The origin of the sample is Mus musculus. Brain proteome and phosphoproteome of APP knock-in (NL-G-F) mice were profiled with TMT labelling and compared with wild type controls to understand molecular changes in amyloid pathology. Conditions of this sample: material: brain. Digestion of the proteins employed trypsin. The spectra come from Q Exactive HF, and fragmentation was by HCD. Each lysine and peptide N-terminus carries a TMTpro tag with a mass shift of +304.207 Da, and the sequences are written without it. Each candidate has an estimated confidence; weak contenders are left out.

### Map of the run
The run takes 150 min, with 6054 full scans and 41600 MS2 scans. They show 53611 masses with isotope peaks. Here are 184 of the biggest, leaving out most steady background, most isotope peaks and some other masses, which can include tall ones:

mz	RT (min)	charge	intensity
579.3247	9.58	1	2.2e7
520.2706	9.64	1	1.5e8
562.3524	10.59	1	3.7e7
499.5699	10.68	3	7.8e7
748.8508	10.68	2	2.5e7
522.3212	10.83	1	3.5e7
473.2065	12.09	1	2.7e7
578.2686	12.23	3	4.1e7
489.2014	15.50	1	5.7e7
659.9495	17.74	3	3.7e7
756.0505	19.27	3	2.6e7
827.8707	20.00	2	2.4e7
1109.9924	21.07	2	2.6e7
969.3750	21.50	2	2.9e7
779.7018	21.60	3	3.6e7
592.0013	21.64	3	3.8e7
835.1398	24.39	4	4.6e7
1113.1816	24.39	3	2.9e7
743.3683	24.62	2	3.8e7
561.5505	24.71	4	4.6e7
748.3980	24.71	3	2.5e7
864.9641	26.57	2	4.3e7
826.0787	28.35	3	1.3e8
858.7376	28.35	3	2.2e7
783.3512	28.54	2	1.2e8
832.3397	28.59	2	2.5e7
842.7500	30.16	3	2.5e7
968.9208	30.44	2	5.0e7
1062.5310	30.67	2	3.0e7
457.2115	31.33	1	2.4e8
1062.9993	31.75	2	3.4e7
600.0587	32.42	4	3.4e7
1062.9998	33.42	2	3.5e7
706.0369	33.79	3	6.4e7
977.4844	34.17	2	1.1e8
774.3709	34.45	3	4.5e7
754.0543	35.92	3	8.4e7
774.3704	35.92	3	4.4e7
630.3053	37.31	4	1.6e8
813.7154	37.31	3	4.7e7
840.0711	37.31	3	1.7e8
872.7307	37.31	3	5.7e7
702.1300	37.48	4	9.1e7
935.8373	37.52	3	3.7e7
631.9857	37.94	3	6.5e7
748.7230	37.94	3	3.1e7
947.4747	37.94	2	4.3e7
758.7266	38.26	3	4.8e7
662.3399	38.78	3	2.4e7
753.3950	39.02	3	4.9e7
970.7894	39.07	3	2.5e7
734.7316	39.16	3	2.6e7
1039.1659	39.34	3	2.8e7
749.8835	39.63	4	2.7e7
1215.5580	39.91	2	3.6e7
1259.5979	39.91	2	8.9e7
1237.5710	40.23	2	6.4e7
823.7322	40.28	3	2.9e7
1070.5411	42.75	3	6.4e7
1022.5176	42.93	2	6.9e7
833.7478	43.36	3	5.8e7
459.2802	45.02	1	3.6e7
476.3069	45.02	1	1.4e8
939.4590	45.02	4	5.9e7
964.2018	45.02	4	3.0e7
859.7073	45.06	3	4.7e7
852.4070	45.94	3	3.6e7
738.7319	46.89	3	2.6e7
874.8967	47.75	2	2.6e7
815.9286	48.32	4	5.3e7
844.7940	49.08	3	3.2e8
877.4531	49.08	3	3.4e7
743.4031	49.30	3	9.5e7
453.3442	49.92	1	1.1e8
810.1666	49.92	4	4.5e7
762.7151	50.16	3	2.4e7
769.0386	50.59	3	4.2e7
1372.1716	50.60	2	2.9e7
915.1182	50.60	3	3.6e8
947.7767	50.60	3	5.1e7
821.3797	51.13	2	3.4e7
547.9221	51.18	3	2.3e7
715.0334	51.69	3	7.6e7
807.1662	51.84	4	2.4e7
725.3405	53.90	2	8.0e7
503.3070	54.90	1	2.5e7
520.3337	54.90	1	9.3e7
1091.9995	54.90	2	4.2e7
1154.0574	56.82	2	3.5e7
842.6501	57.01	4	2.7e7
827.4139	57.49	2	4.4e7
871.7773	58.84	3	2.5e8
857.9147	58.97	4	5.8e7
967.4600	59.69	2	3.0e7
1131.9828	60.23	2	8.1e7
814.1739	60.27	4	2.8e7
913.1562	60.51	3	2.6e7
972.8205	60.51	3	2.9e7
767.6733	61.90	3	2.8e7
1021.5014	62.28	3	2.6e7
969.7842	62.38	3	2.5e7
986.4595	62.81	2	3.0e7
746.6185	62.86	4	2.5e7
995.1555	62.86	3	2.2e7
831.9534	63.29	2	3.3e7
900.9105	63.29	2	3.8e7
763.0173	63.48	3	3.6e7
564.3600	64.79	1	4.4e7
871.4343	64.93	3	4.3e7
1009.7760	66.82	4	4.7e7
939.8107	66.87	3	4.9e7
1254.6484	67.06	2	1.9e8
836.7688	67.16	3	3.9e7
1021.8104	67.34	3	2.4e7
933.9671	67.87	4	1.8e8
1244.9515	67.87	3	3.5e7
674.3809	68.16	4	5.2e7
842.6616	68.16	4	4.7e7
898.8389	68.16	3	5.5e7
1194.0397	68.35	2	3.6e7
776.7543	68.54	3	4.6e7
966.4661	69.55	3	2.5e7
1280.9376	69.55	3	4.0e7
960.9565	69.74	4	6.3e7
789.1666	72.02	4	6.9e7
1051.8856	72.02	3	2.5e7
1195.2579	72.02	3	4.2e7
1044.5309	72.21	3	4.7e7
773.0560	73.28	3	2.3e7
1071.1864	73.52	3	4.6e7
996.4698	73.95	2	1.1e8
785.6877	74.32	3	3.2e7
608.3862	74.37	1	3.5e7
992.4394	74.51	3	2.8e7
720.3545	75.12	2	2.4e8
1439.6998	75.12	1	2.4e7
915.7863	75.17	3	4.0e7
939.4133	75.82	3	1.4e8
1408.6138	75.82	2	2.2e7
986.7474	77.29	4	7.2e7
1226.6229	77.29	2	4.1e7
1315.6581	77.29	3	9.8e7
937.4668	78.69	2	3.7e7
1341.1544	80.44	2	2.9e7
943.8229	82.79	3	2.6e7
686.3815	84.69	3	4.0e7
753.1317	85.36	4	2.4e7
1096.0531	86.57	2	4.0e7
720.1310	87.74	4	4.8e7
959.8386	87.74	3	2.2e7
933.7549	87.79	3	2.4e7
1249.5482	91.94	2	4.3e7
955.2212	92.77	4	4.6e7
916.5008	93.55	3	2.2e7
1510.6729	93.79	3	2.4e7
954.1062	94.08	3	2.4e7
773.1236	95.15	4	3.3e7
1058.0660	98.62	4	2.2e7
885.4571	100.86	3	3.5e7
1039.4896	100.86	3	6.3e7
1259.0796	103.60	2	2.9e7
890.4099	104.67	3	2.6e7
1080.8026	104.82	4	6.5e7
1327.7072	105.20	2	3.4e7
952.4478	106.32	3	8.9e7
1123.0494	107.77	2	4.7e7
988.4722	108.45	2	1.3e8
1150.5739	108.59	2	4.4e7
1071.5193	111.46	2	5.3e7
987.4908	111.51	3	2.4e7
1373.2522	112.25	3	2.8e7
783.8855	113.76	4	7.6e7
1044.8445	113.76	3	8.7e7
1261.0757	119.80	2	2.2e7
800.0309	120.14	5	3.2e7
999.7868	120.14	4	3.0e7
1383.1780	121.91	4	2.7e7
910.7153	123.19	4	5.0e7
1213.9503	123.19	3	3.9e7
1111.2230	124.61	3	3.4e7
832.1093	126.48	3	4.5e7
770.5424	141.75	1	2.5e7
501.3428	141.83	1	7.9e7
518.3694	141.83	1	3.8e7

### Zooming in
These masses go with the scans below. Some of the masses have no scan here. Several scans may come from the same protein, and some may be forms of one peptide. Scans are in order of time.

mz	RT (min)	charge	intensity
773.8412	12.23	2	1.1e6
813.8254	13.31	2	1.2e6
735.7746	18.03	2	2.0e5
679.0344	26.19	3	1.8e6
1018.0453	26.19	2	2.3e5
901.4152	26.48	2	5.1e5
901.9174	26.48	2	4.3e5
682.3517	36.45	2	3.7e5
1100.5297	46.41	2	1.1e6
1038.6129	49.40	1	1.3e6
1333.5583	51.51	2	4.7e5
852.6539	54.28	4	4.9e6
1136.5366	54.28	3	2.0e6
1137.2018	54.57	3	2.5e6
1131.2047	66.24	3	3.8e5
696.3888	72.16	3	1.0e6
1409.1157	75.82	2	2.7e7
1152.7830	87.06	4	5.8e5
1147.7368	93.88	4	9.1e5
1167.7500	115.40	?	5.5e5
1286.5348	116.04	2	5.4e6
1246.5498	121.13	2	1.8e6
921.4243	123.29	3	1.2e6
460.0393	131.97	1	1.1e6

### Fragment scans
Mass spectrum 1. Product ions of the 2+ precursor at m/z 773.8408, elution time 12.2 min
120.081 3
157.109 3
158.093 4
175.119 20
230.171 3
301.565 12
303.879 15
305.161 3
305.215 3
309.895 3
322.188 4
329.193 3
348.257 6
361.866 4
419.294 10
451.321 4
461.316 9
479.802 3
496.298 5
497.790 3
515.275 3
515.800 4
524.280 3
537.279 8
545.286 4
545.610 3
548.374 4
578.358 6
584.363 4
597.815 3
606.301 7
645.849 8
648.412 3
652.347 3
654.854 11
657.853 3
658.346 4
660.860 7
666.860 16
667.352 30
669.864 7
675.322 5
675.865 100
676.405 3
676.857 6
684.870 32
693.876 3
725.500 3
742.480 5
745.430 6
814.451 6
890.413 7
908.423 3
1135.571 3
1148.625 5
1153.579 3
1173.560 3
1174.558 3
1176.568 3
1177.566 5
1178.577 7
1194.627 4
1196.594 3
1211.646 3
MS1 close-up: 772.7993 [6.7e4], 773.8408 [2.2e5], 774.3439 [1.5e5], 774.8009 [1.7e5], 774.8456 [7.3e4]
Assigned peaks:
y1	175.119
y2	322.188
y4	537.279
b1	461.316
b3	676.405
y1-H2O	157.109
y1-NH3	158.093
y2-NH3	305.161
y5-H3PO4	606.301
b4-H3PO4	745.430
a3	648.412
Imm-F	120.081
tag ion	305.215
Candidates, best first:
- RSQS[Phospho]S[Phospho]SQFR 0.80
- none of these 0.20
Source protein: Serine/threonine-protein phosphatase 2A 56 kDa regulatory subunit epsilon isoform (Ppp2r5e, Q61151), if the peptide is right

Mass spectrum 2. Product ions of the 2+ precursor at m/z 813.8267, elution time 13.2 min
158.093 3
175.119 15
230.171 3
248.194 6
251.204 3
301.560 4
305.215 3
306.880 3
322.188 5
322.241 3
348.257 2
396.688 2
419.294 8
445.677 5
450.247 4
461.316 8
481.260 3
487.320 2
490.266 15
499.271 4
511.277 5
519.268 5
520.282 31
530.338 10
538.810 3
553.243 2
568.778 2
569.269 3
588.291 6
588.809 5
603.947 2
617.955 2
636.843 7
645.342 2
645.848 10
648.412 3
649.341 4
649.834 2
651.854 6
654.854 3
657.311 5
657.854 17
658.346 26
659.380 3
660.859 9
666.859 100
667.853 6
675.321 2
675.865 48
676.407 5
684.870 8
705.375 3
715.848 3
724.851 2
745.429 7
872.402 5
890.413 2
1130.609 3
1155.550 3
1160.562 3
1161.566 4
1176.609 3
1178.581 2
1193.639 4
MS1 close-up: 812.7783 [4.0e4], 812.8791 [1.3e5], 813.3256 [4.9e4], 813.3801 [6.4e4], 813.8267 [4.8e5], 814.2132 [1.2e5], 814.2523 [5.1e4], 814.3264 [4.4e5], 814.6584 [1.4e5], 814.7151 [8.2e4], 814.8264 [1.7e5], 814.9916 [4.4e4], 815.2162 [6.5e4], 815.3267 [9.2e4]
Assigned peaks:
y1	175.119
y2	322.188
y3	450.247
b1	461.316
b3	676.407
y1-NH3	158.093
y4-H3PO4	519.268
b2-H2O	530.338
b3-NH3	659.380
b4-H3PO4	745.429
a3	648.412
tag ion	305.215
Candidates, best first:
- RSQS[Phospho]S[Phospho]S[Phospho]QFR 0.90
Source protein: Serine/threonine-protein phosphatase 2A 56 kDa regulatory subunit epsilon isoform (Ppp2r5e, Q61151)

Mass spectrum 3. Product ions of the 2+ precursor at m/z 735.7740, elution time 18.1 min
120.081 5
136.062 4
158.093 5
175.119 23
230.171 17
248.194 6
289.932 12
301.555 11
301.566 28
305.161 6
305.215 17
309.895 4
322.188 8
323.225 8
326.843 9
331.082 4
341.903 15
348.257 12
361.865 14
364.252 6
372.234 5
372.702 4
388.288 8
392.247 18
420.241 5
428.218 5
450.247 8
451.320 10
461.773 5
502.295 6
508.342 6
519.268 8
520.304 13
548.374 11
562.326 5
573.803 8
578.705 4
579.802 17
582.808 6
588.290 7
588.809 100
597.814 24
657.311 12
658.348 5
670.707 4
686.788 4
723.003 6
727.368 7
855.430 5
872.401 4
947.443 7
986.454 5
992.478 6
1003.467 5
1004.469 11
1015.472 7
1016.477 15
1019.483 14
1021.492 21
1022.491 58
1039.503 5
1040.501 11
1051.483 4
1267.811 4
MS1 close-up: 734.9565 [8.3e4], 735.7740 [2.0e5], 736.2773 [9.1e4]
Compared with scan 2, the neutral mass is about 156.11 Da lighter. Recurring here: scan 2's y1, y2 and y3. Moved by the same mass: that scan's b3 to 520.304 (b2 here).
Assigned peaks:
y1	175.119
y2	322.188
y3	450.247
b1	392.247
b2	520.304
y1-NH3	158.093
y2-NH3	305.161
y4-H3PO4	519.268
b2-H2O	502.295
a1	364.252
parent-H3PO4++	686.788
Imm-F	120.081
tag ion	305.215
Candidates, best first:
- SQS[Phospho]S[Phospho]S[Phospho]QFR 0.98
Source protein: Serine/threonine-protein phosphatase 2A 56 kDa regulatory subunit epsilon isoform (Ppp2r5e, Q61151)

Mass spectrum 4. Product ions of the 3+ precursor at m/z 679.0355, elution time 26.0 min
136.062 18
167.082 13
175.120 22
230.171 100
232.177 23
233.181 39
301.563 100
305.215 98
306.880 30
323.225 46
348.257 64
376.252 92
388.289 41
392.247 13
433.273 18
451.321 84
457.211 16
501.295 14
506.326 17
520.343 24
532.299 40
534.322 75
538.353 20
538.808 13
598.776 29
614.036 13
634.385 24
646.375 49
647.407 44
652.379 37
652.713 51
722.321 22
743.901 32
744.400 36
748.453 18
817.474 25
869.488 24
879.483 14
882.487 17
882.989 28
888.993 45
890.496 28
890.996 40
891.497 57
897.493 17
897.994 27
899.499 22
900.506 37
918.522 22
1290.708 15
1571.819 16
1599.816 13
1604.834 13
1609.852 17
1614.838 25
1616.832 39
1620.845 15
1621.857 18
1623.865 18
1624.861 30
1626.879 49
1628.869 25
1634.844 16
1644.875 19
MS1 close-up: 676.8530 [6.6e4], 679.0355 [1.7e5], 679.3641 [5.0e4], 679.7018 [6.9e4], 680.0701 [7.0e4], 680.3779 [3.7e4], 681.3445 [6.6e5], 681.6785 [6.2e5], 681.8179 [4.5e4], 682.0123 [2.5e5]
Assigned peaks:
y1	451.321
b1	376.252
b2	433.273
b3	534.322
b4	647.407
b5	748.453
y2-H3PO4	520.343
y3-H3PO4	634.385
y6-H3PO4++	501.295
y9-H3PO4	1290.708
b6-H2O	817.474
b7-H2O	918.522
b12-H3PO4++	743.901
a1	348.257
a3	506.326
parent-H3PO4+++	646.375
tag ion	305.215
b12-H3PO4++ 13C	744.400
Candidates, best first:
- AGTITSTPNRNS[Phospho]K 0.90
Source protein: Protein phosphatase 1H (Ppm1h, Q3UYC0)

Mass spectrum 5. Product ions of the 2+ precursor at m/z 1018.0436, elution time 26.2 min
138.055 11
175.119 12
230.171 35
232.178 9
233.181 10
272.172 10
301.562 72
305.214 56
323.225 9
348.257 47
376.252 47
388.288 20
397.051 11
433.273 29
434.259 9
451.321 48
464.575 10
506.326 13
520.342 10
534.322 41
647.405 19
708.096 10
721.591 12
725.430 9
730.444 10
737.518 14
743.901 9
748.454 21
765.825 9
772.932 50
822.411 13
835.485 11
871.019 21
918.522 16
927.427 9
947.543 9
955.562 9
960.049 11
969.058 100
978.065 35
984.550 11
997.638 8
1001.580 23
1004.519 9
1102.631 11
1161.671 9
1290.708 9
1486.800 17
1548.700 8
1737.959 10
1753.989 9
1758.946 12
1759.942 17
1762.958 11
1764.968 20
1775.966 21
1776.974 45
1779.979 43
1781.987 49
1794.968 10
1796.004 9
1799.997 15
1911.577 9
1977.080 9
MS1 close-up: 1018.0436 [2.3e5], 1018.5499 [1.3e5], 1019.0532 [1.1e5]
Same neutral mass as scan 4, at another charge and at about the same time. Recurring here: that scan's b1, b2, b3, b4, b5 and y1.
Assigned peaks:
y1	451.321
b1	376.252
b2	433.273
b3	534.322
b4	647.405
b5	748.454
b6	835.485
y2-H3PO4	520.342
y6-H3PO4	1001.580
y7-H3PO4	1102.631
y9-H3PO4	1290.708
b5-H2O	730.444
b7-H2O	918.522
b12-H3PO4	1486.800
b12-H3PO4++	743.901
a1	348.257
a3	506.326
parent-H3PO4++	969.058
tag ion	305.214
Candidates, best first:
- AGTITSTPNRNS[Phospho]K 0.98
Source protein: Protein phosphatase 1H (Ppm1h, Q3UYC0)

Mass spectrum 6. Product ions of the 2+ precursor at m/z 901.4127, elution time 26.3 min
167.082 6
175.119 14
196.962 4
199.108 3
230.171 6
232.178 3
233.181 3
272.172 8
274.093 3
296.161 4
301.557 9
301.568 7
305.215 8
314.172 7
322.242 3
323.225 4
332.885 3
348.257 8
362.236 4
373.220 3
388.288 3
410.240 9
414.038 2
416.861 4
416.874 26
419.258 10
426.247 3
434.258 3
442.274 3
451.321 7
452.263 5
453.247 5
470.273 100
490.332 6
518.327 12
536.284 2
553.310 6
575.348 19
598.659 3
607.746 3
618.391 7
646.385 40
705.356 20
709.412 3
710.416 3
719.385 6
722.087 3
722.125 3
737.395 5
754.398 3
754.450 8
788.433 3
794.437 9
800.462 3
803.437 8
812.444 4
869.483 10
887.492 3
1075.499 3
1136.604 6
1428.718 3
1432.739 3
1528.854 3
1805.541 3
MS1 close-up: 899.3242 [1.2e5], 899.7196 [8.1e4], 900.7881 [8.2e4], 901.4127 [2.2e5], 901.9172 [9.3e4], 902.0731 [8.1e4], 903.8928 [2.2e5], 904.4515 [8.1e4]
Assigned peaks:
y1	175.119
y3	373.220
y4	470.273
b1	362.236
b2	419.258
b3	518.327
b4	575.348
b5	646.385
b7	800.462
y4-H2O	452.263
y4-NH3	453.247
y5-H3PO4	553.310
y7-H3PO4	737.395
b8-H3PO4	869.483
a3	490.332
a5	618.391
int. PT	199.108
int. PPT	296.161
tag ion	305.215
Candidates, best first:
- GGVGAPGS[Phospho]PST[Phospho]PPTR 0.85
- GGVGAPGSPS[Phospho]T[Phospho]PPTR 0.10
Localization is not certain.
Source protein: Protein phosphatase 1H (Ppm1h, Q3UYC0)

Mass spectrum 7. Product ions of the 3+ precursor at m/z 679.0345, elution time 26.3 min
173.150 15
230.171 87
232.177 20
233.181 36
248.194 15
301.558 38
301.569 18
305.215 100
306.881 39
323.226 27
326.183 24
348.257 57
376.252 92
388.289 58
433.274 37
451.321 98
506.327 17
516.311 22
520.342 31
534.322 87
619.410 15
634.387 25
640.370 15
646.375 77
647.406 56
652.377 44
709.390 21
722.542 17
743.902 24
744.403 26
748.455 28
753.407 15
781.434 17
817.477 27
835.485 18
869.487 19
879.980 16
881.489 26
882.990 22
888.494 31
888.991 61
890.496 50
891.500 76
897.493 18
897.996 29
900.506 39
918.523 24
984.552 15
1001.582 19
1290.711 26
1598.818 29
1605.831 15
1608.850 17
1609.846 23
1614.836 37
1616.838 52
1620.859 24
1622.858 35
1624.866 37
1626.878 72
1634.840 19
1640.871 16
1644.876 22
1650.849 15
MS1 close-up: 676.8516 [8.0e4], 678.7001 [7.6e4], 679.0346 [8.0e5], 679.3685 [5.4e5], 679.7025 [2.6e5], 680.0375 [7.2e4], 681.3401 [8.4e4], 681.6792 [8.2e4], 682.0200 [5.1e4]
The same precursor as scan 4 and at about the same time. The peaks in common include that scan's b1, b2, b3, b4, b5 and y1.
Assigned peaks:
y1	451.321
b1	376.252
b2	433.274
b3	534.322
b4	647.406
b5	748.455
b6	835.485
b11++	709.390
y2-H3PO4	520.342
y3-H3PO4	634.387
y6-H3PO4	1001.582
y9-H3PO4	1290.711
y12-H3PO4++	781.434
b3-H2O	516.311
b6-H2O	817.477
b7-H2O	918.523
b12-H3PO4++	743.902
a1	348.257
a3	506.327
a4	619.410
parent-H3PO4+++	646.375
tag ion	305.215
b12-H3PO4++ 13C	744.403
Candidates, best first:
- AGTITSTPNRNS[Phospho]K 0.99
Source protein: Protein phosphatase 1H (Ppm1h, Q3UYC0)

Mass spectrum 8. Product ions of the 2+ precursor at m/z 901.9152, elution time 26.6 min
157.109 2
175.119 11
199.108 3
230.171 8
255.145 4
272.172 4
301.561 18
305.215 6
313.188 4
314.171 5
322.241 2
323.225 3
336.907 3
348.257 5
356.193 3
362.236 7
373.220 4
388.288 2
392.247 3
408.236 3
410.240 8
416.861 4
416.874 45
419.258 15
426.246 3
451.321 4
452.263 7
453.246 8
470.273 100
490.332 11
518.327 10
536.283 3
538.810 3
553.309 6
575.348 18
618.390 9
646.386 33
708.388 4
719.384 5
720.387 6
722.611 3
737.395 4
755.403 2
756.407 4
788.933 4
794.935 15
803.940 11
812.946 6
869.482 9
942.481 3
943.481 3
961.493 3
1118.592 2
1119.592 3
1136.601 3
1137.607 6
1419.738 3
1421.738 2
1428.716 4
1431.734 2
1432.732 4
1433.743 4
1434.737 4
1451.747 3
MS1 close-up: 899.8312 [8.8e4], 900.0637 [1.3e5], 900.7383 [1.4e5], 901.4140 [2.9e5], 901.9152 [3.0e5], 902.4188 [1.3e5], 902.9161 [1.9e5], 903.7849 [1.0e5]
Assigned peaks:
y1	175.119
y3	373.220
y4	470.273
b1	362.236
b2	419.258
b3	518.327
b4	575.348
b5	646.386
y1-H2O	157.109
y3-NH3	356.193
y4-H2O	452.263
y4-NH3	453.246
y5-H3PO4	553.309
y7-H3PO4	737.395
b8-H3PO4	869.482
a3	490.332
a5	618.390
int. PT	199.108
tag ion	305.215
Candidates, best first:
- GGVGAPGS[Phospho]PST[Phospho]PPTR picked at isotope +1 0.95
Source protein: Protein phosphatase 1H (Ppm1h, Q3UYC0)

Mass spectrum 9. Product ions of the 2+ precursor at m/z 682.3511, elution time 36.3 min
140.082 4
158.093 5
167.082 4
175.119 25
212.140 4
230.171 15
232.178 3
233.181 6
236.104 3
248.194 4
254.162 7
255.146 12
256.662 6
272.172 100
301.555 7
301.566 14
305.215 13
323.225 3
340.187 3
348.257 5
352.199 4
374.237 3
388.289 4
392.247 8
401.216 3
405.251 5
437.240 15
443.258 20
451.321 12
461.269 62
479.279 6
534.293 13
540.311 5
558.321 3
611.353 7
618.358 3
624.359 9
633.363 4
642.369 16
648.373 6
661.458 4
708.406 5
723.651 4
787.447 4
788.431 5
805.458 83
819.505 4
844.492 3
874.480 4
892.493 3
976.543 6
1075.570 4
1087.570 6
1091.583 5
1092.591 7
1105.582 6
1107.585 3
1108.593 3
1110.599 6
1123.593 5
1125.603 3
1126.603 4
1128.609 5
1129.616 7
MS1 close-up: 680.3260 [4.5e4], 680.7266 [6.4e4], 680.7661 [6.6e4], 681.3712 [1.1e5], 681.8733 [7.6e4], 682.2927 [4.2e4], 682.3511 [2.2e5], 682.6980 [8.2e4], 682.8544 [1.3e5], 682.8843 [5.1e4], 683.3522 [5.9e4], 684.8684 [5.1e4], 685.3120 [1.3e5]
Assigned peaks:
y1	175.119
y2	272.172
y3	401.216
y5	611.353
y6	708.406
y7	805.458
b1	392.247
y1-NH3	158.093
y2-H2O	254.162
y2-NH3	255.146
y7-H2O	787.447
y7-NH3	788.431
y8-H3PO4	874.480
b2-H3PO4	461.269
b3-H3PO4	558.321
parent-H3PO4++	633.363
int. PLE	340.187
int. PPPL	405.251
int. PPLE	437.240
int. PPPLE	534.293
tag ion	305.215
Candidates, best first:
- SS[Phospho]PPPLEPR 0.95
Source protein: Glutamate receptor interacting protein 2 (Grip2, G3XA20)

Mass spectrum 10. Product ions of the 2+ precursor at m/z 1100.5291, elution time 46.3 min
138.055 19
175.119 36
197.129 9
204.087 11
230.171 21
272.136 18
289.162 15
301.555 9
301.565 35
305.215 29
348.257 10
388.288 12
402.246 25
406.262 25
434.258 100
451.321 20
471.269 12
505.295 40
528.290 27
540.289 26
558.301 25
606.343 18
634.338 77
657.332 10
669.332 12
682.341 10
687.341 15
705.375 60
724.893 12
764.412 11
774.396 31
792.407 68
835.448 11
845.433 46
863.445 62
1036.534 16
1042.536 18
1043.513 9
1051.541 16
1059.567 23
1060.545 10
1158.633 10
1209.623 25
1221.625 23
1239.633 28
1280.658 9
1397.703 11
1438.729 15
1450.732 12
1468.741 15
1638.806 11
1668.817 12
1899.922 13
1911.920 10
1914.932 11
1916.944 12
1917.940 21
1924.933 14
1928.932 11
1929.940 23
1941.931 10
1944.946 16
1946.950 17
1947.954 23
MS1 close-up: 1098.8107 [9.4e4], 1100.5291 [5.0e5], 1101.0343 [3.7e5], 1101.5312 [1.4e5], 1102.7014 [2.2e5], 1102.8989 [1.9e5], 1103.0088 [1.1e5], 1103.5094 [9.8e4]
Assigned peaks:
y1	175.119
y2	289.162
y3	402.246
b1	434.258
b2	505.295
b3	634.338
b4	705.375
b5	792.407
b6	863.445
b8	1059.567
b9	1158.633
y2-NH3	272.136
y4-H3PO4	471.269
y5-H3PO4	558.301
y6-H3PO4	687.341
y9-H3PO4	1043.513
y11-H3PO4	1239.633
y14-H3PO4	1468.741
y16-H3PO4	1668.817
b5-H2O	774.396
b6-H2O	845.433
a1	406.262
a3	606.343
a5	764.412
a6	835.448
parent-H3PO4++	1051.541
int. PV	197.129
int. PVVQEE	682.341
tag ion	305.215
Candidates, best first:
- EAEASAPVVQEESS[Phospho]INR 0.95
- EAEASAPVVQEES[Phospho]SINR 0.05
Localization is not certain.
Source protein: PHD finger protein 24 (Phf24, Q80TL4)

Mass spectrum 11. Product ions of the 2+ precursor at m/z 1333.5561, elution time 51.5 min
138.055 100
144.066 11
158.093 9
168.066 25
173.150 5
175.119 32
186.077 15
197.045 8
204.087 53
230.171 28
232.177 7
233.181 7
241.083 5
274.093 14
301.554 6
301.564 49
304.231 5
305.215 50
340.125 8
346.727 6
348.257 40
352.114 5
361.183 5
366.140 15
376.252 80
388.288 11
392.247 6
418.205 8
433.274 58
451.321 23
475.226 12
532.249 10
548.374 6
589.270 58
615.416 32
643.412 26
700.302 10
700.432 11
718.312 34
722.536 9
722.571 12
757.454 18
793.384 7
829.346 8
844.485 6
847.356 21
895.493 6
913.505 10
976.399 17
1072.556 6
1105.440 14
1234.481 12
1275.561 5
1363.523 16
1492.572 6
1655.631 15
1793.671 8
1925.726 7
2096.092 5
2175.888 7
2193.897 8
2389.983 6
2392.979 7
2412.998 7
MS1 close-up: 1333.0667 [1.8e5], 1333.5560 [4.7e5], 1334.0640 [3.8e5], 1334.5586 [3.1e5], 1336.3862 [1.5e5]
Assigned peaks:
y1	175.119
y3	361.183
y4	418.205
y5	475.226
y6	532.249
y7	589.270
y8	718.312
y9	847.356
y10	976.399
y11	1105.440
y12	1234.481
y13	1363.523
y14	1492.572
y15	1655.631
b1	376.252
b2	433.274
b4	643.412
b5	700.432
b6	757.454
b7	844.485
y1-NH3	158.093
y8-H2O	700.302
y9-H2O	829.346
y19-H3PO4	1925.726
b8-H3PO4	913.505
a1	348.257
a4	615.416
tag ion	305.215
Candidates, best first:
- AGPLGGSS[Phospho]YEEEEEEEGGGGGER 0.95
Source protein: Nectin-1 (Nectin1, Q9JKF6)

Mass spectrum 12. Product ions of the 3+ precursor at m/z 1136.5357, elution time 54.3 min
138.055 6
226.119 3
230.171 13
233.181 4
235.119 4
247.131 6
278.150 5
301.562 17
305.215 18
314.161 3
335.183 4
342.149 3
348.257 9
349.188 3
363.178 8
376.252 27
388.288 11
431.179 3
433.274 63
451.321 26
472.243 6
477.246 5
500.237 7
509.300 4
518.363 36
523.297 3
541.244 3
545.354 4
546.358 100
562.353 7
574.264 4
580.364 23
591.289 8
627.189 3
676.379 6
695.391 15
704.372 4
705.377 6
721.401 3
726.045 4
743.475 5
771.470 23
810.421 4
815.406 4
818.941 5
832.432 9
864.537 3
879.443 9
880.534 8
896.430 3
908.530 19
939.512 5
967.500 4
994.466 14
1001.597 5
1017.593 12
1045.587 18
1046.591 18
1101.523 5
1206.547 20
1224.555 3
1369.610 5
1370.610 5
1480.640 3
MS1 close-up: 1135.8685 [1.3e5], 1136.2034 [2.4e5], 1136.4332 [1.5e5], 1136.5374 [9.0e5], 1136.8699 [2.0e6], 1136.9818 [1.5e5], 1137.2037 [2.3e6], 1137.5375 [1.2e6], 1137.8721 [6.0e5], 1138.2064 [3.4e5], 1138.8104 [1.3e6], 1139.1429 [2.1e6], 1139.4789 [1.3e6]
Assigned peaks:
y1	451.321
y2	580.364
y3	695.391
y4	810.421
b1	376.252
b2	433.274
b3	546.358
b5	771.470
b6	908.530
b7	1045.587
b7++	523.297
y2-H2O	562.353
y5-H3PO4	879.443
y6-H3PO4	994.466
y8-H3PO4	1206.547
y9-H3PO4	1369.610
a1	348.257
a3	518.363
a5	743.475
a6	880.534
a7	1017.593
int. PQ	226.119
int. HP	235.119
int. PPM[Oxidation]	342.149
int. PQH	363.178
int. PQHH	500.237
int. PPM[Oxidation]AQ	541.244
tag ion	305.215
b7 13C	1046.591
y9-H3PO4 13C	1370.610
Candidates, best first:
- AGIPQHHPPM[Oxidation]AQNLQYPDDS[Phospho]DDEK 0.99
Source protein: Nectin-1 (Nectin1, Q9JKF6)

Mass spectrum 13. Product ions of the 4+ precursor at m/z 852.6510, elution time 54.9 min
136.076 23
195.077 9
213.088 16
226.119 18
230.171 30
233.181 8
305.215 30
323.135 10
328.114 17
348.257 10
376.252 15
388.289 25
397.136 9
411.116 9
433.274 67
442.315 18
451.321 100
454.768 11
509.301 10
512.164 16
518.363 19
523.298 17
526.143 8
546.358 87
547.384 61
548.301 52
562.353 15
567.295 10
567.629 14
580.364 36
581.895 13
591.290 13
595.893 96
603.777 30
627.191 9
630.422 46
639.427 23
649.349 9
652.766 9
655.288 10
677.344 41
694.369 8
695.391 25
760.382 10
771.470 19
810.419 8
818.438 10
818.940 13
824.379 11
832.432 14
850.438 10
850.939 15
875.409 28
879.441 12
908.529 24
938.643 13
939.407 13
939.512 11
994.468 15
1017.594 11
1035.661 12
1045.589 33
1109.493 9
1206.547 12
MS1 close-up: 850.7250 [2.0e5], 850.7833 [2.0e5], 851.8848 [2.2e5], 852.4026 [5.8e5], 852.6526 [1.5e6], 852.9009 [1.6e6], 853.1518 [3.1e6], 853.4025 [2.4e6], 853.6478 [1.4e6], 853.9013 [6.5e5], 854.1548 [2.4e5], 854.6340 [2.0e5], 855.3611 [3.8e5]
Same neutral mass as scan 12, at another charge. Recurring here: scan 12's b5, b6, b7, b7++, y1, y2, y3 and y4.
Assigned peaks:
y1	451.321
y2	580.364
y3	695.391
y4	810.419
y8++	652.766
b1	376.252
b2	433.274
b3	546.358
b5	771.470
b6	908.529
b6++	454.768
b7	1045.589
b7++	523.298
b13++	850.438
b13+++	567.295
y2-H2O	562.353
y5-H3PO4	879.441
y6-H3PO4	994.468
y7-H3PO4	1109.493
y8-H3PO4	1206.547
y8-H3PO4++	603.777
a1	348.257
a3	518.363
a7	1017.594
int. PD	213.088
int. PQ	226.119
int. PDD	328.114
int. PPM[Oxidation]AQN	655.288
Imm-Y	136.076
tag ion	305.215
b13+++ 13C	567.629
b13++ 13C	850.939
Candidates, best first:
- AGIPQHHPPM[Oxidation]AQNLQYPDDS[Phospho]DDEK 0.99
Source protein: Nectin-1 (Nectin1, Q9JKF6)

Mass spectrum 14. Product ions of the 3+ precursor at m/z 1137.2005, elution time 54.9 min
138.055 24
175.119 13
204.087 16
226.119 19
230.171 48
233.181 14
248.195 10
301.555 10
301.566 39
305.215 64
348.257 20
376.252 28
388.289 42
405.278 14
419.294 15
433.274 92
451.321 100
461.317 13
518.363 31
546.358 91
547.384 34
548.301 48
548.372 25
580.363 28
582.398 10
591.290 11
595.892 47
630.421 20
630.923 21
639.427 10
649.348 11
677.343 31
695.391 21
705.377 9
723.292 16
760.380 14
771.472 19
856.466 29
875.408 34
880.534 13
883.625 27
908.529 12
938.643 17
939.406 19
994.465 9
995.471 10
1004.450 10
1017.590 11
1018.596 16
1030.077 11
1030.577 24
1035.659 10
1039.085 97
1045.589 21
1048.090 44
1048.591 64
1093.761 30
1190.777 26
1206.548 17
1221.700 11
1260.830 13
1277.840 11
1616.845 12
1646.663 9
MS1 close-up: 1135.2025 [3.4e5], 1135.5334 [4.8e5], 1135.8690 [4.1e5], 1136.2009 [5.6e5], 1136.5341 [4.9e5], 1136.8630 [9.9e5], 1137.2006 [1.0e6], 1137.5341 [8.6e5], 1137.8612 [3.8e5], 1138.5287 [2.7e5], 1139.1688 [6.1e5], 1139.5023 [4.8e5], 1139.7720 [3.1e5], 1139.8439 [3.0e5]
Assigned peaks:
y1	451.321
y2	580.363
y3	695.391
b1	376.252
b2	433.274
b3	546.358
b5	771.472
b6	908.529
b7	1045.589
y6-H3PO4	994.465
y8-H3PO4	1206.548
a1	348.257
a2	405.278
a3	518.363
a6	880.534
a7	1017.590
tag ion	305.215
y6-H3PO4 13C	995.471
a7 13C	1018.596
Candidates, best first:
- AGIPQHHPPM[Oxidation]AQNLQYPDDS[Phospho]DDEK picked at isotope +2 0.55
- AGIPQHHPPM[Oxidation]AQN[Deamidated]LQYPDDS[Phospho]DDEK picked at isotope +1 0.15
- AGIPQHHPPM[Oxidation]AQNLQ[Deamidated]YPDDS[Phospho]DDEK picked at isotope +1 0.10
- AGIPQHHPPM[Oxidation]AQ[Deamidated]NLQYPDDS[Phospho]DDEK picked at isotope +1 0.10
Either deamidation, or the instrument picked a heavier isotope.
Source protein: Nectin-1 (Nectin1, Q9JKF6)

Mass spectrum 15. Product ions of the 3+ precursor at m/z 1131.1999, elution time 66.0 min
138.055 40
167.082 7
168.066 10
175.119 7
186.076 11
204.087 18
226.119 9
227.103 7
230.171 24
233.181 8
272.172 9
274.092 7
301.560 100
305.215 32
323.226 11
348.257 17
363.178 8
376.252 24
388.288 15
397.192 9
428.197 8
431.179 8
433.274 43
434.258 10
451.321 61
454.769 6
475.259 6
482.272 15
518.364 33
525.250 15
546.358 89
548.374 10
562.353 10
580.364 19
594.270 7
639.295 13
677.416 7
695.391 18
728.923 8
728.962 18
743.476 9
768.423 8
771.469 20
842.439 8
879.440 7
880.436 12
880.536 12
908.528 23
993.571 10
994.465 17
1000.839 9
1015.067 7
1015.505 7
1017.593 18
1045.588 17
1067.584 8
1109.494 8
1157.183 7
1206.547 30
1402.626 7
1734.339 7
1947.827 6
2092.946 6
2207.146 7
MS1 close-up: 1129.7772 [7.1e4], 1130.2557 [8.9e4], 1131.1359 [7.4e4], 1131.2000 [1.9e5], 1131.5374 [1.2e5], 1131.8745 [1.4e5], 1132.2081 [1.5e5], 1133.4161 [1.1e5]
Against scan 13, the neutral mass is about 16.00 Da lighter. Shared peaks include scan 13's b3, b5, b6, b6++, b7, y1, y2 and y3. Shifted by that mass, divided by the ion's charge: scan 13's b13++ to 842.439.
Assigned peaks:
y1	451.321
y2	580.364
y3	695.391
b1	376.252
b2	433.274
b3	546.358
b5	771.469
b6	908.528
b6++	454.769
b7	1045.588
b13++	842.439
y2-H2O	562.353
y5-H3PO4	879.440
y6-H3PO4	994.465
y7-H3PO4	1109.494
y8-H3PO4	1206.547
a1	348.257
a3	518.364
a5	743.476
a6	880.536
a7	1017.593
int. PQ	226.119
int. PQH	363.178
int. PPMA	397.192
int. PMAQ	428.197
int. PPMAQ	525.250
int. PPMAQN	639.295
tag ion	305.215
Candidates, best first:
- AGIPQHHPPMAQNLQYPDDS[Phospho]DDEK 0.99
Source protein: Nectin-1 (Nectin1, Q9JKF6)

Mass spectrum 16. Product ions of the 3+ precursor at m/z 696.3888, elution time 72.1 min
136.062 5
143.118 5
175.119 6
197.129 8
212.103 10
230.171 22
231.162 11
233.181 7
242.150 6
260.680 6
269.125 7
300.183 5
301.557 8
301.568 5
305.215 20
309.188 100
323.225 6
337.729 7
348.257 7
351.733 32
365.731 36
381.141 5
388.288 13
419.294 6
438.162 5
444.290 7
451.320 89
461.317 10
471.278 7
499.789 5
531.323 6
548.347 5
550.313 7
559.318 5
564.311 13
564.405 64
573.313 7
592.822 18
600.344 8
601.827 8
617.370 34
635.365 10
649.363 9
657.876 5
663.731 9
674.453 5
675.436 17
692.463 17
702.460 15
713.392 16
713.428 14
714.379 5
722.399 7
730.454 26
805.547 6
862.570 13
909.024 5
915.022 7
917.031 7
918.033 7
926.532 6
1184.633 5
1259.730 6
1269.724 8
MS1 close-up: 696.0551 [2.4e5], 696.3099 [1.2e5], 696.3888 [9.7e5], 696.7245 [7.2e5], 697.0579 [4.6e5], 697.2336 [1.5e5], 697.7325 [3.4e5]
Assigned peaks:
y1	451.320
y2	564.405
y3	692.463
y4	805.547
y5	862.570
y9	1259.730
b1	461.317
b1++	231.162
b2	548.347
y3-H2O	674.453
y3-NH3	675.436
b2-NH3	531.323
b3-H3PO4	617.370
b3-H3PO4++	309.188
b4-H3PO4	730.454
b4-H3PO4++	365.731
b6-H3PO4++	471.278
b7-H3PO4++	499.789
b8-H3PO4++	564.311
b9-H3PO4	1184.633
b9-H3PO4++	592.822
b10-H3PO4++	649.363
b11-H3PO4++	713.392
parent-H3PO4+++	663.731
int. PN	212.103
int. LQ	242.150
int. PNG	269.125
tag ion	305.215
Candidates, best first:
- RSS[Phospho]LPNGEGLQLK 0.99
Source protein: Protein phosphatase 1H (Ppm1h, Q3UYC0)

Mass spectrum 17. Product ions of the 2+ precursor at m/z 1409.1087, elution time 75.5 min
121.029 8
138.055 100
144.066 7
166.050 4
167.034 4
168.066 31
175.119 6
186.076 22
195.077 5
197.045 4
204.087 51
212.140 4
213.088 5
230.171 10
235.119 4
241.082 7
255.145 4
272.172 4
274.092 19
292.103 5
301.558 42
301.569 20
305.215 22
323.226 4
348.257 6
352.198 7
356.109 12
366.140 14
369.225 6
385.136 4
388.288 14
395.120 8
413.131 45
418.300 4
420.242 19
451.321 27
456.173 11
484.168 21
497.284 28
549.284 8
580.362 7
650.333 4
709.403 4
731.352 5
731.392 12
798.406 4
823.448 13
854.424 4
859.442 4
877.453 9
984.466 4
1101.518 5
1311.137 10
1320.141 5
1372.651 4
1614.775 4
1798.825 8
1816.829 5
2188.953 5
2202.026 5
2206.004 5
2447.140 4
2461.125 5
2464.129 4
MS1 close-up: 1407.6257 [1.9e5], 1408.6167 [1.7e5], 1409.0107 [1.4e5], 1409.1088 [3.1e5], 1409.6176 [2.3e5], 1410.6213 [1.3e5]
Assigned peaks:
y1	451.321
y2	580.362
y3	709.403
y4	823.448
b1	420.242
b2	549.284
b3	650.333
b5	854.424
tag ion	305.215
Candidates, best first:
- DETFGEYRS[Phospho]LES[Phospho]DNEEK picked at isotope +1 0.45
- DETFGEY[Phospho]RSLES[Phospho]DNEEK picked at isotope +1 0.25
- DETFGEY[Phospho]RS[Phospho]LESDNEEK picked at isotope +1 0.15
Localization is not certain.
Source protein: Neural cell adhesion molecule L1 (L1cam, P11627)

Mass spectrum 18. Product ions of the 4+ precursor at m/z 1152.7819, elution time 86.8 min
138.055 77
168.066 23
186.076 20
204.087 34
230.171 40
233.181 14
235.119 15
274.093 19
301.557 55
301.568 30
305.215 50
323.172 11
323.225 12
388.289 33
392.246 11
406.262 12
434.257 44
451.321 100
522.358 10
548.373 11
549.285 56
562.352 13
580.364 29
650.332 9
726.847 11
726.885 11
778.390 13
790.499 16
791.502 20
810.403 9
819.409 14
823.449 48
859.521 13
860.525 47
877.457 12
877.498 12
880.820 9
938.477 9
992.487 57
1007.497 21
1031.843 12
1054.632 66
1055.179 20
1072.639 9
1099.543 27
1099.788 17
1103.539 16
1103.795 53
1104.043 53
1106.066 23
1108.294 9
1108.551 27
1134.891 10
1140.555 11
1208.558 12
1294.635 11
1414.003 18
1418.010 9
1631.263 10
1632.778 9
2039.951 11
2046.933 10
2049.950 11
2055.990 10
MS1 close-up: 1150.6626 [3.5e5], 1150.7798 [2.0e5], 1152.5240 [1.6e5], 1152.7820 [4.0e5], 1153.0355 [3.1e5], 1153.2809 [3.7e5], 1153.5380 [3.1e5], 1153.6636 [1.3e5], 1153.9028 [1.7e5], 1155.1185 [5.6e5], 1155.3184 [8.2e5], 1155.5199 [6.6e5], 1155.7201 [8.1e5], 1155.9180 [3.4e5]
Assigned peaks:
y1	451.321
y2	580.364
y4	823.449
y5	938.477
b1	434.257
b2	549.285
b3	650.332
b4	778.390
b5	877.457
b6	992.487
b8	1208.558
b14++	1106.066
b17++	1294.635
b21+++	1031.843
y2-H2O	562.352
y6-H3PO4	1007.497
a1	406.262
tag ion	305.215
Candidates, best first:
- EDTQVDSEARPMKDETFGEYRS[Phospho]LES[Phospho]DNEEK picked at isotope +1 0.55
- EDTQVDSEARPMKDETFGEY[Phospho]RSLES[Phospho]DNEEK picked at isotope +1 0.20
- EDTQVDSEARPMKDET[Phospho]FGEYRSLES[Phospho]DNEEK picked at isotope +1 0.15
Localization is not certain.
Source protein: Neural cell adhesion molecule L1 (L1cam, P11627)

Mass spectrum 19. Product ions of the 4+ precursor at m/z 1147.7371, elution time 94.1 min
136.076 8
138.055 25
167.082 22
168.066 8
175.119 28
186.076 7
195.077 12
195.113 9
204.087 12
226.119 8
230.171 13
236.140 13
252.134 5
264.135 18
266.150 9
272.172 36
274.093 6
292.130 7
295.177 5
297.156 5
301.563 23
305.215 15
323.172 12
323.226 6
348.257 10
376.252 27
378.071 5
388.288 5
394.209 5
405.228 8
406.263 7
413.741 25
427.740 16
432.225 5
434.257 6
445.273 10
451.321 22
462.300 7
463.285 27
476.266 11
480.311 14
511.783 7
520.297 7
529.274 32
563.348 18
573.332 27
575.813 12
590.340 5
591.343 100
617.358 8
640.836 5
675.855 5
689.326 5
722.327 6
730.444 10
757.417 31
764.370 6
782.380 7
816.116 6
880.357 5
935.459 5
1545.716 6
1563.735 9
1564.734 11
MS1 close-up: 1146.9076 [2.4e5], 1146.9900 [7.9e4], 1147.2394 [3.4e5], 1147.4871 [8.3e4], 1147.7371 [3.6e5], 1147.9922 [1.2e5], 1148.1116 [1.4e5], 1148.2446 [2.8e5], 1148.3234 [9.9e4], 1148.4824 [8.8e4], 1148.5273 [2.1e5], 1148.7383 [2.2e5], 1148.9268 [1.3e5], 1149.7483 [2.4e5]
Assigned peaks:
y1	175.119
b1	406.263
b4	757.417
Imm-Y	136.076
tag ion	305.215
Candidates, best first:
- TSYTPGPS[Phospho]DESFPEEEGDWEPPMS[Phospho]PAPGPAREEGFWR picked at isotope +2 0.15
- TSY[Phospho]T[Phospho]PGPSDESFPEEEGDWEPPMSPAPGPAREEGFWR picked at isotope +2 0.10
- TSYTPGPS[Phospho]DES[Phospho]FPEEEGDWEPPMSPAPGPAREEGFWR picked at isotope +2 0.10
- TSYTPGPSDES[Phospho]FPEEEGDWEPPMS[Phospho]PAPGPAREEGFWR picked at isotope +2 0.10
- none of these 0.55
Localization is not certain.
Source protein: Glutamate receptor interacting protein 2 (Grip2, G3XA20), if the peptide is right

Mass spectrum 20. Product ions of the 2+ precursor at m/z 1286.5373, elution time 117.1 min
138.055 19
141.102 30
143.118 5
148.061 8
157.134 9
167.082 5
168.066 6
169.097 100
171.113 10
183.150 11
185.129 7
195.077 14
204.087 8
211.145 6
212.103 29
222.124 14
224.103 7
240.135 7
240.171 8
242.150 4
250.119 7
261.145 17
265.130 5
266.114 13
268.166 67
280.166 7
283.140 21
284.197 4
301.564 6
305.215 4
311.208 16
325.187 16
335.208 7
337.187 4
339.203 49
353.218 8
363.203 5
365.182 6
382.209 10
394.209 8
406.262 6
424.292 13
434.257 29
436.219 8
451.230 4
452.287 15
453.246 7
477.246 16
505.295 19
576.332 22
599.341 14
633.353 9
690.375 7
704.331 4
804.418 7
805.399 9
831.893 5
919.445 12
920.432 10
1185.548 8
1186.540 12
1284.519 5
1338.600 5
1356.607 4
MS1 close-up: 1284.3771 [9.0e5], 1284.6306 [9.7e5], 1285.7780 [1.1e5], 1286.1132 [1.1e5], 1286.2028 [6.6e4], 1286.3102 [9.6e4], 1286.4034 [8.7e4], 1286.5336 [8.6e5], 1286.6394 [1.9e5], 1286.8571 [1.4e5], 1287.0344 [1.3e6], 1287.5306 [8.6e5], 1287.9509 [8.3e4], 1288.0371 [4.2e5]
Assigned peaks:
y1	148.061
y2	261.145
y6	599.341
b1	434.257
b2	505.295
b3	576.332
b4	633.353
b5	690.375
b6	804.418
b7	919.445
a1	406.262
tag ion	305.215
Candidates, best first:
- EAAGGNDS[Phospho]S[Phospho]GATS[Phospho]PINPAVALE 0.50
- EAAGGNDS[Phospho]SGAT[Phospho]S[Phospho]PINPAVALE 0.25
- EAAGGNDSS[Phospho]GAT[Phospho]S[Phospho]PINPAVALE 0.10
- EAAGGNDS[Phospho]S[Phospho]GAT[Phospho]SPINPAVALE 0.05
Localization is not certain.
Source protein: Neural cell adhesion molecule L1 (L1cam, P11627)

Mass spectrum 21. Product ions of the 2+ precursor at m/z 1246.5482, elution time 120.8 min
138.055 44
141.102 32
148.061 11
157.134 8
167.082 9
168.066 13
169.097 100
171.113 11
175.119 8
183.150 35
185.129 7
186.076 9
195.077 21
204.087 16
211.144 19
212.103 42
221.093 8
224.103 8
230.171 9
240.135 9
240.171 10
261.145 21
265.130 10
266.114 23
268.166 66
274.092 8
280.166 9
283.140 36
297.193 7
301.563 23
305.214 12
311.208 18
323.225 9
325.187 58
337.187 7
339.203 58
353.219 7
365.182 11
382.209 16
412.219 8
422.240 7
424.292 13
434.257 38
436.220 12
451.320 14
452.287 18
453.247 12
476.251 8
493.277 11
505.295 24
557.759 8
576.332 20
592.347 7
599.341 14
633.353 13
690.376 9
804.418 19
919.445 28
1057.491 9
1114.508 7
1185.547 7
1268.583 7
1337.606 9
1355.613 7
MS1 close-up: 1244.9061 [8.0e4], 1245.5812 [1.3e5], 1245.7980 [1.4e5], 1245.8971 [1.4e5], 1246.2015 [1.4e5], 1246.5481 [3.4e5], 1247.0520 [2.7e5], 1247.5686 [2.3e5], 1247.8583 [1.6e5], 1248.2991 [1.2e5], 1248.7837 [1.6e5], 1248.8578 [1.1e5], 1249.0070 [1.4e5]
Assigned peaks:
y1	148.061
y2	261.145
y6	599.341
b1	434.257
b2	505.295
b3	576.332
b4	633.353
b5	690.376
b6	804.418
b7	919.445
tag ion	305.214
Candidates, best first:
- EAAGGNDS[Phospho]SGATS[Phospho]PINPAVALE 0.55
- EAAGGNDSS[Phospho]GATS[Phospho]PINPAVALE 0.20
- none of these 0.25
Localization is not certain.
Source protein: Neural cell adhesion molecule L1 (L1cam, P11627), if the peptide is right

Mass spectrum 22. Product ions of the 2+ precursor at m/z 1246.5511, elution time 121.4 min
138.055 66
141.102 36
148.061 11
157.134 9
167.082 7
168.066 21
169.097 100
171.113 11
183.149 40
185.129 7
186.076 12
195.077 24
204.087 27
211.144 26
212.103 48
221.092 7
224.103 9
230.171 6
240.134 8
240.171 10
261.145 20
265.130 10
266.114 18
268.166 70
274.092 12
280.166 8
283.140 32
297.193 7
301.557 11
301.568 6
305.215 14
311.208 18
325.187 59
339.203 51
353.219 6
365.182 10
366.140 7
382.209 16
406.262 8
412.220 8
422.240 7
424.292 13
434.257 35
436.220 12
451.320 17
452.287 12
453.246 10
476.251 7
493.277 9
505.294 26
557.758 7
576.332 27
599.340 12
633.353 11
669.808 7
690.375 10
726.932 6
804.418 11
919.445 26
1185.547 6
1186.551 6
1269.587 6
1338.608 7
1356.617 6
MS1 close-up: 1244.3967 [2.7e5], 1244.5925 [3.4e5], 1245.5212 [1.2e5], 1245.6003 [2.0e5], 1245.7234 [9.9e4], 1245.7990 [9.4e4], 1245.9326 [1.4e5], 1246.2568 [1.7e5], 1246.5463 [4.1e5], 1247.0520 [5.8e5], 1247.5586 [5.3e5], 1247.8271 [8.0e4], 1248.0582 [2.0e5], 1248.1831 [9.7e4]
Assigned peaks:
y1	148.061
y2	261.145
y6	599.340
b1	434.257
b2	505.294
b3	576.332
b4	633.353
b5	690.375
b6	804.418
b7	919.445
a1	406.262
tag ion	305.215
Candidates, best first:
- EAAGGNDS[Phospho]SGATS[Phospho]PINPAVALE 0.60
- EAAGGNDSS[Phospho]GATS[Phospho]PINPAVALE 0.15
- none of these 0.25
Localization is not certain.
Source protein: Neural cell adhesion molecule L1 (L1cam, P11627), if the peptide is right

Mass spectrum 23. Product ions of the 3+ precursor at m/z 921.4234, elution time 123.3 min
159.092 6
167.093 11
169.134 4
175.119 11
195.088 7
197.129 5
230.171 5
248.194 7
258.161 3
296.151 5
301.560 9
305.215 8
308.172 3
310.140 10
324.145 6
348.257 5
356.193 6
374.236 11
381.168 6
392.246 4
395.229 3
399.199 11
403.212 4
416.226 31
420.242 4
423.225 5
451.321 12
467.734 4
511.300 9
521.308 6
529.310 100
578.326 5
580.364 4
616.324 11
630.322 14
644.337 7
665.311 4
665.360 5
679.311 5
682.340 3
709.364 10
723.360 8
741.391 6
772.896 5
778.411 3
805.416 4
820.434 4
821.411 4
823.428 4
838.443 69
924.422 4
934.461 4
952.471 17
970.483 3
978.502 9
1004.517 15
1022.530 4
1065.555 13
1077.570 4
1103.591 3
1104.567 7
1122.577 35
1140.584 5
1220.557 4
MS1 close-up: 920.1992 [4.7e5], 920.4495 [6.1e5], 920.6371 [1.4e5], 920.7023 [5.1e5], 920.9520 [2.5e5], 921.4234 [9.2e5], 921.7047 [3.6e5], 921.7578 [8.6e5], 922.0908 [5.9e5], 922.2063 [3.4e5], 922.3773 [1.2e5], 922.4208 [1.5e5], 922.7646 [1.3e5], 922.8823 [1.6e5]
Assigned peaks:
y1	175.119
y4	416.226
y5	529.310
y6	644.337
y7	741.391
y8	838.443
b9	1220.557
b10++	679.311
y4-NH3	399.199
y5-H2O	511.300
y8-H2O	820.434
y8-NH3	821.411
y10-H3PO4	1022.530
b2-H3PO4	521.308
b3-H3PO4	578.326
b4-H3PO4	665.360
b6-H3PO4	823.428
b7-H3PO4	952.471
b8-H3PO4	1065.555
b9-H3PO4	1122.577
b10-H3PO4++	630.322
b11-H3PO4++	723.360
b12-H3PO4++	772.896
int. GH-CO	167.093
int. GH	195.088
int. HW-CO	296.151
int. LGH	308.172
int. PPD	310.140
int. HW	324.145
int. GHW	381.168
int. PPDI	423.225
Imm-W	159.092
tag ion	305.215
Candidates, best first:
- S[Phospho]FGSGTELGHWVTT[Phospho]PPDIPGSR 0.80
- S[Phospho]FGSGTELGHWVT[Phospho]TPPDIPGSR 0.15
Localization is not certain.
Source protein: Mitochondrial outer membrane protein SLC25A46 (Slc25a46, Q9CQS4)

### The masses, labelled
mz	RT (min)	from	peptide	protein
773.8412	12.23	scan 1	RSQS[Phospho]S[Phospho]SQFR (uncertain)	Ppp2r5e, if the peptide is right
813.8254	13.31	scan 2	RSQS[Phospho]S[Phospho]S[Phospho]QFR	Ppp2r5e
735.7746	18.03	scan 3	SQS[Phospho]S[Phospho]S[Phospho]QFR	Ppp2r5e
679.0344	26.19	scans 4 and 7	AGTITSTPNRNS[Phospho]K	Ppm1h
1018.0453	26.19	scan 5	AGTITSTPNRNS[Phospho]K	Ppm1h
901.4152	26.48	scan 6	GGVGAPGS[Phospho]PST[Phospho]PPTR (site uncertain)	Ppm1h
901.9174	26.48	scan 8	GGVGAPGS[Phospho]PST[Phospho]PPTR picked at isotope +1	Ppm1h
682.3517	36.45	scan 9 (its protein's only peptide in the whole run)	SS[Phospho]PPPLEPR	Grip2 (rests on one peptide)
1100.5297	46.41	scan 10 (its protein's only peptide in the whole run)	EAEASAPVVQEESS[Phospho]INR (site uncertain)	Phf24 (rests on one peptide)
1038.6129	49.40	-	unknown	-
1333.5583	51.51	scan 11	AGPLGGSS[Phospho]YEEEEEEEGGGGGER	Nectin1
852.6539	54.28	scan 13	AGIPQHHPPM[Oxidation]AQNLQYPDDS[Phospho]DDEK	Nectin1
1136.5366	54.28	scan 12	AGIPQHHPPM[Oxidation]AQNLQYPDDS[Phospho]DDEK	Nectin1
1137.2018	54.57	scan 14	AGIPQHHPPM[Oxidation]AQNLQYPDDS[Phospho]DDEK picked at isotope +2 (uncertain)	Nectin1
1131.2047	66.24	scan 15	AGIPQHHPPMAQNLQYPDDS[Phospho]DDEK	Nectin1
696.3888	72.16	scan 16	RSS[Phospho]LPNGEGLQLK	Ppm1h
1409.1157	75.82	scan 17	DETFGEYRS[Phospho]LES[Phospho]DNEEK picked at isotope +1 (site uncertain)	L1cam
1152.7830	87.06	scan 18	EDTQVDSEARPMKDETFGEYRS[Phospho]LES[Phospho]DNEEK picked at isotope +1 (site uncertain)	L1cam
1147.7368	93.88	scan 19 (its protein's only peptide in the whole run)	TSYTPGPS[Phospho]DESFPEEEGDWEPPMS[Phospho]PAPGPAREEGFWR picked at isotope +2 (only a guess)	Grip2, if the peptide is right (rests on one peptide)
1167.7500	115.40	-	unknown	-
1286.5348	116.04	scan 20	EAAGGNDS[Phospho]S[Phospho]GATS[Phospho]PINPAVALE (site uncertain)	L1cam
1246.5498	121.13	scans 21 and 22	EAAGGNDS[Phospho]SGATS[Phospho]PINPAVALE (uncertain)	L1cam, if the peptide is right
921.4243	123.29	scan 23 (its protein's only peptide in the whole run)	S[Phospho]FGSGTELGHWVTT[Phospho]PPDIPGSR (site uncertain)	Slc25a46 (rests on one peptide)
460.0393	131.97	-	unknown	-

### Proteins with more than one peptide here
- Scans 2 and 3: 2 peptides of Serine/threonine-protein phosphatase 2A 56 kDa regulatory subunit epsilon isoform (Ppp2r5e, Q61151). These scans cover residues 29-37 of its 467 residues. Scan 1 may belong here too.
- Scans 4, 5, 6, 7, 8 and 16: 3 peptides of Protein phosphatase 1H (Ppm1h, Q3UYC0). These scans cover residues 107-119, 121-133 and 213-227 of its 513 residues.
- Scans 11, 12, 13, 14 and 15: 2 peptides of Nectin-1 (Nectin1, Q9JKF6). These scans cover residues 402-425 and 427-449 of its 515 residues.
- Scans 17, 18 and 20: 3 peptides of Neural cell adhesion molecule L1 (L1cam, P11627). These scans cover residues 1160-1189 and 1239-1260 of its 1260 residues. Scans 21 and 22 may belong here too.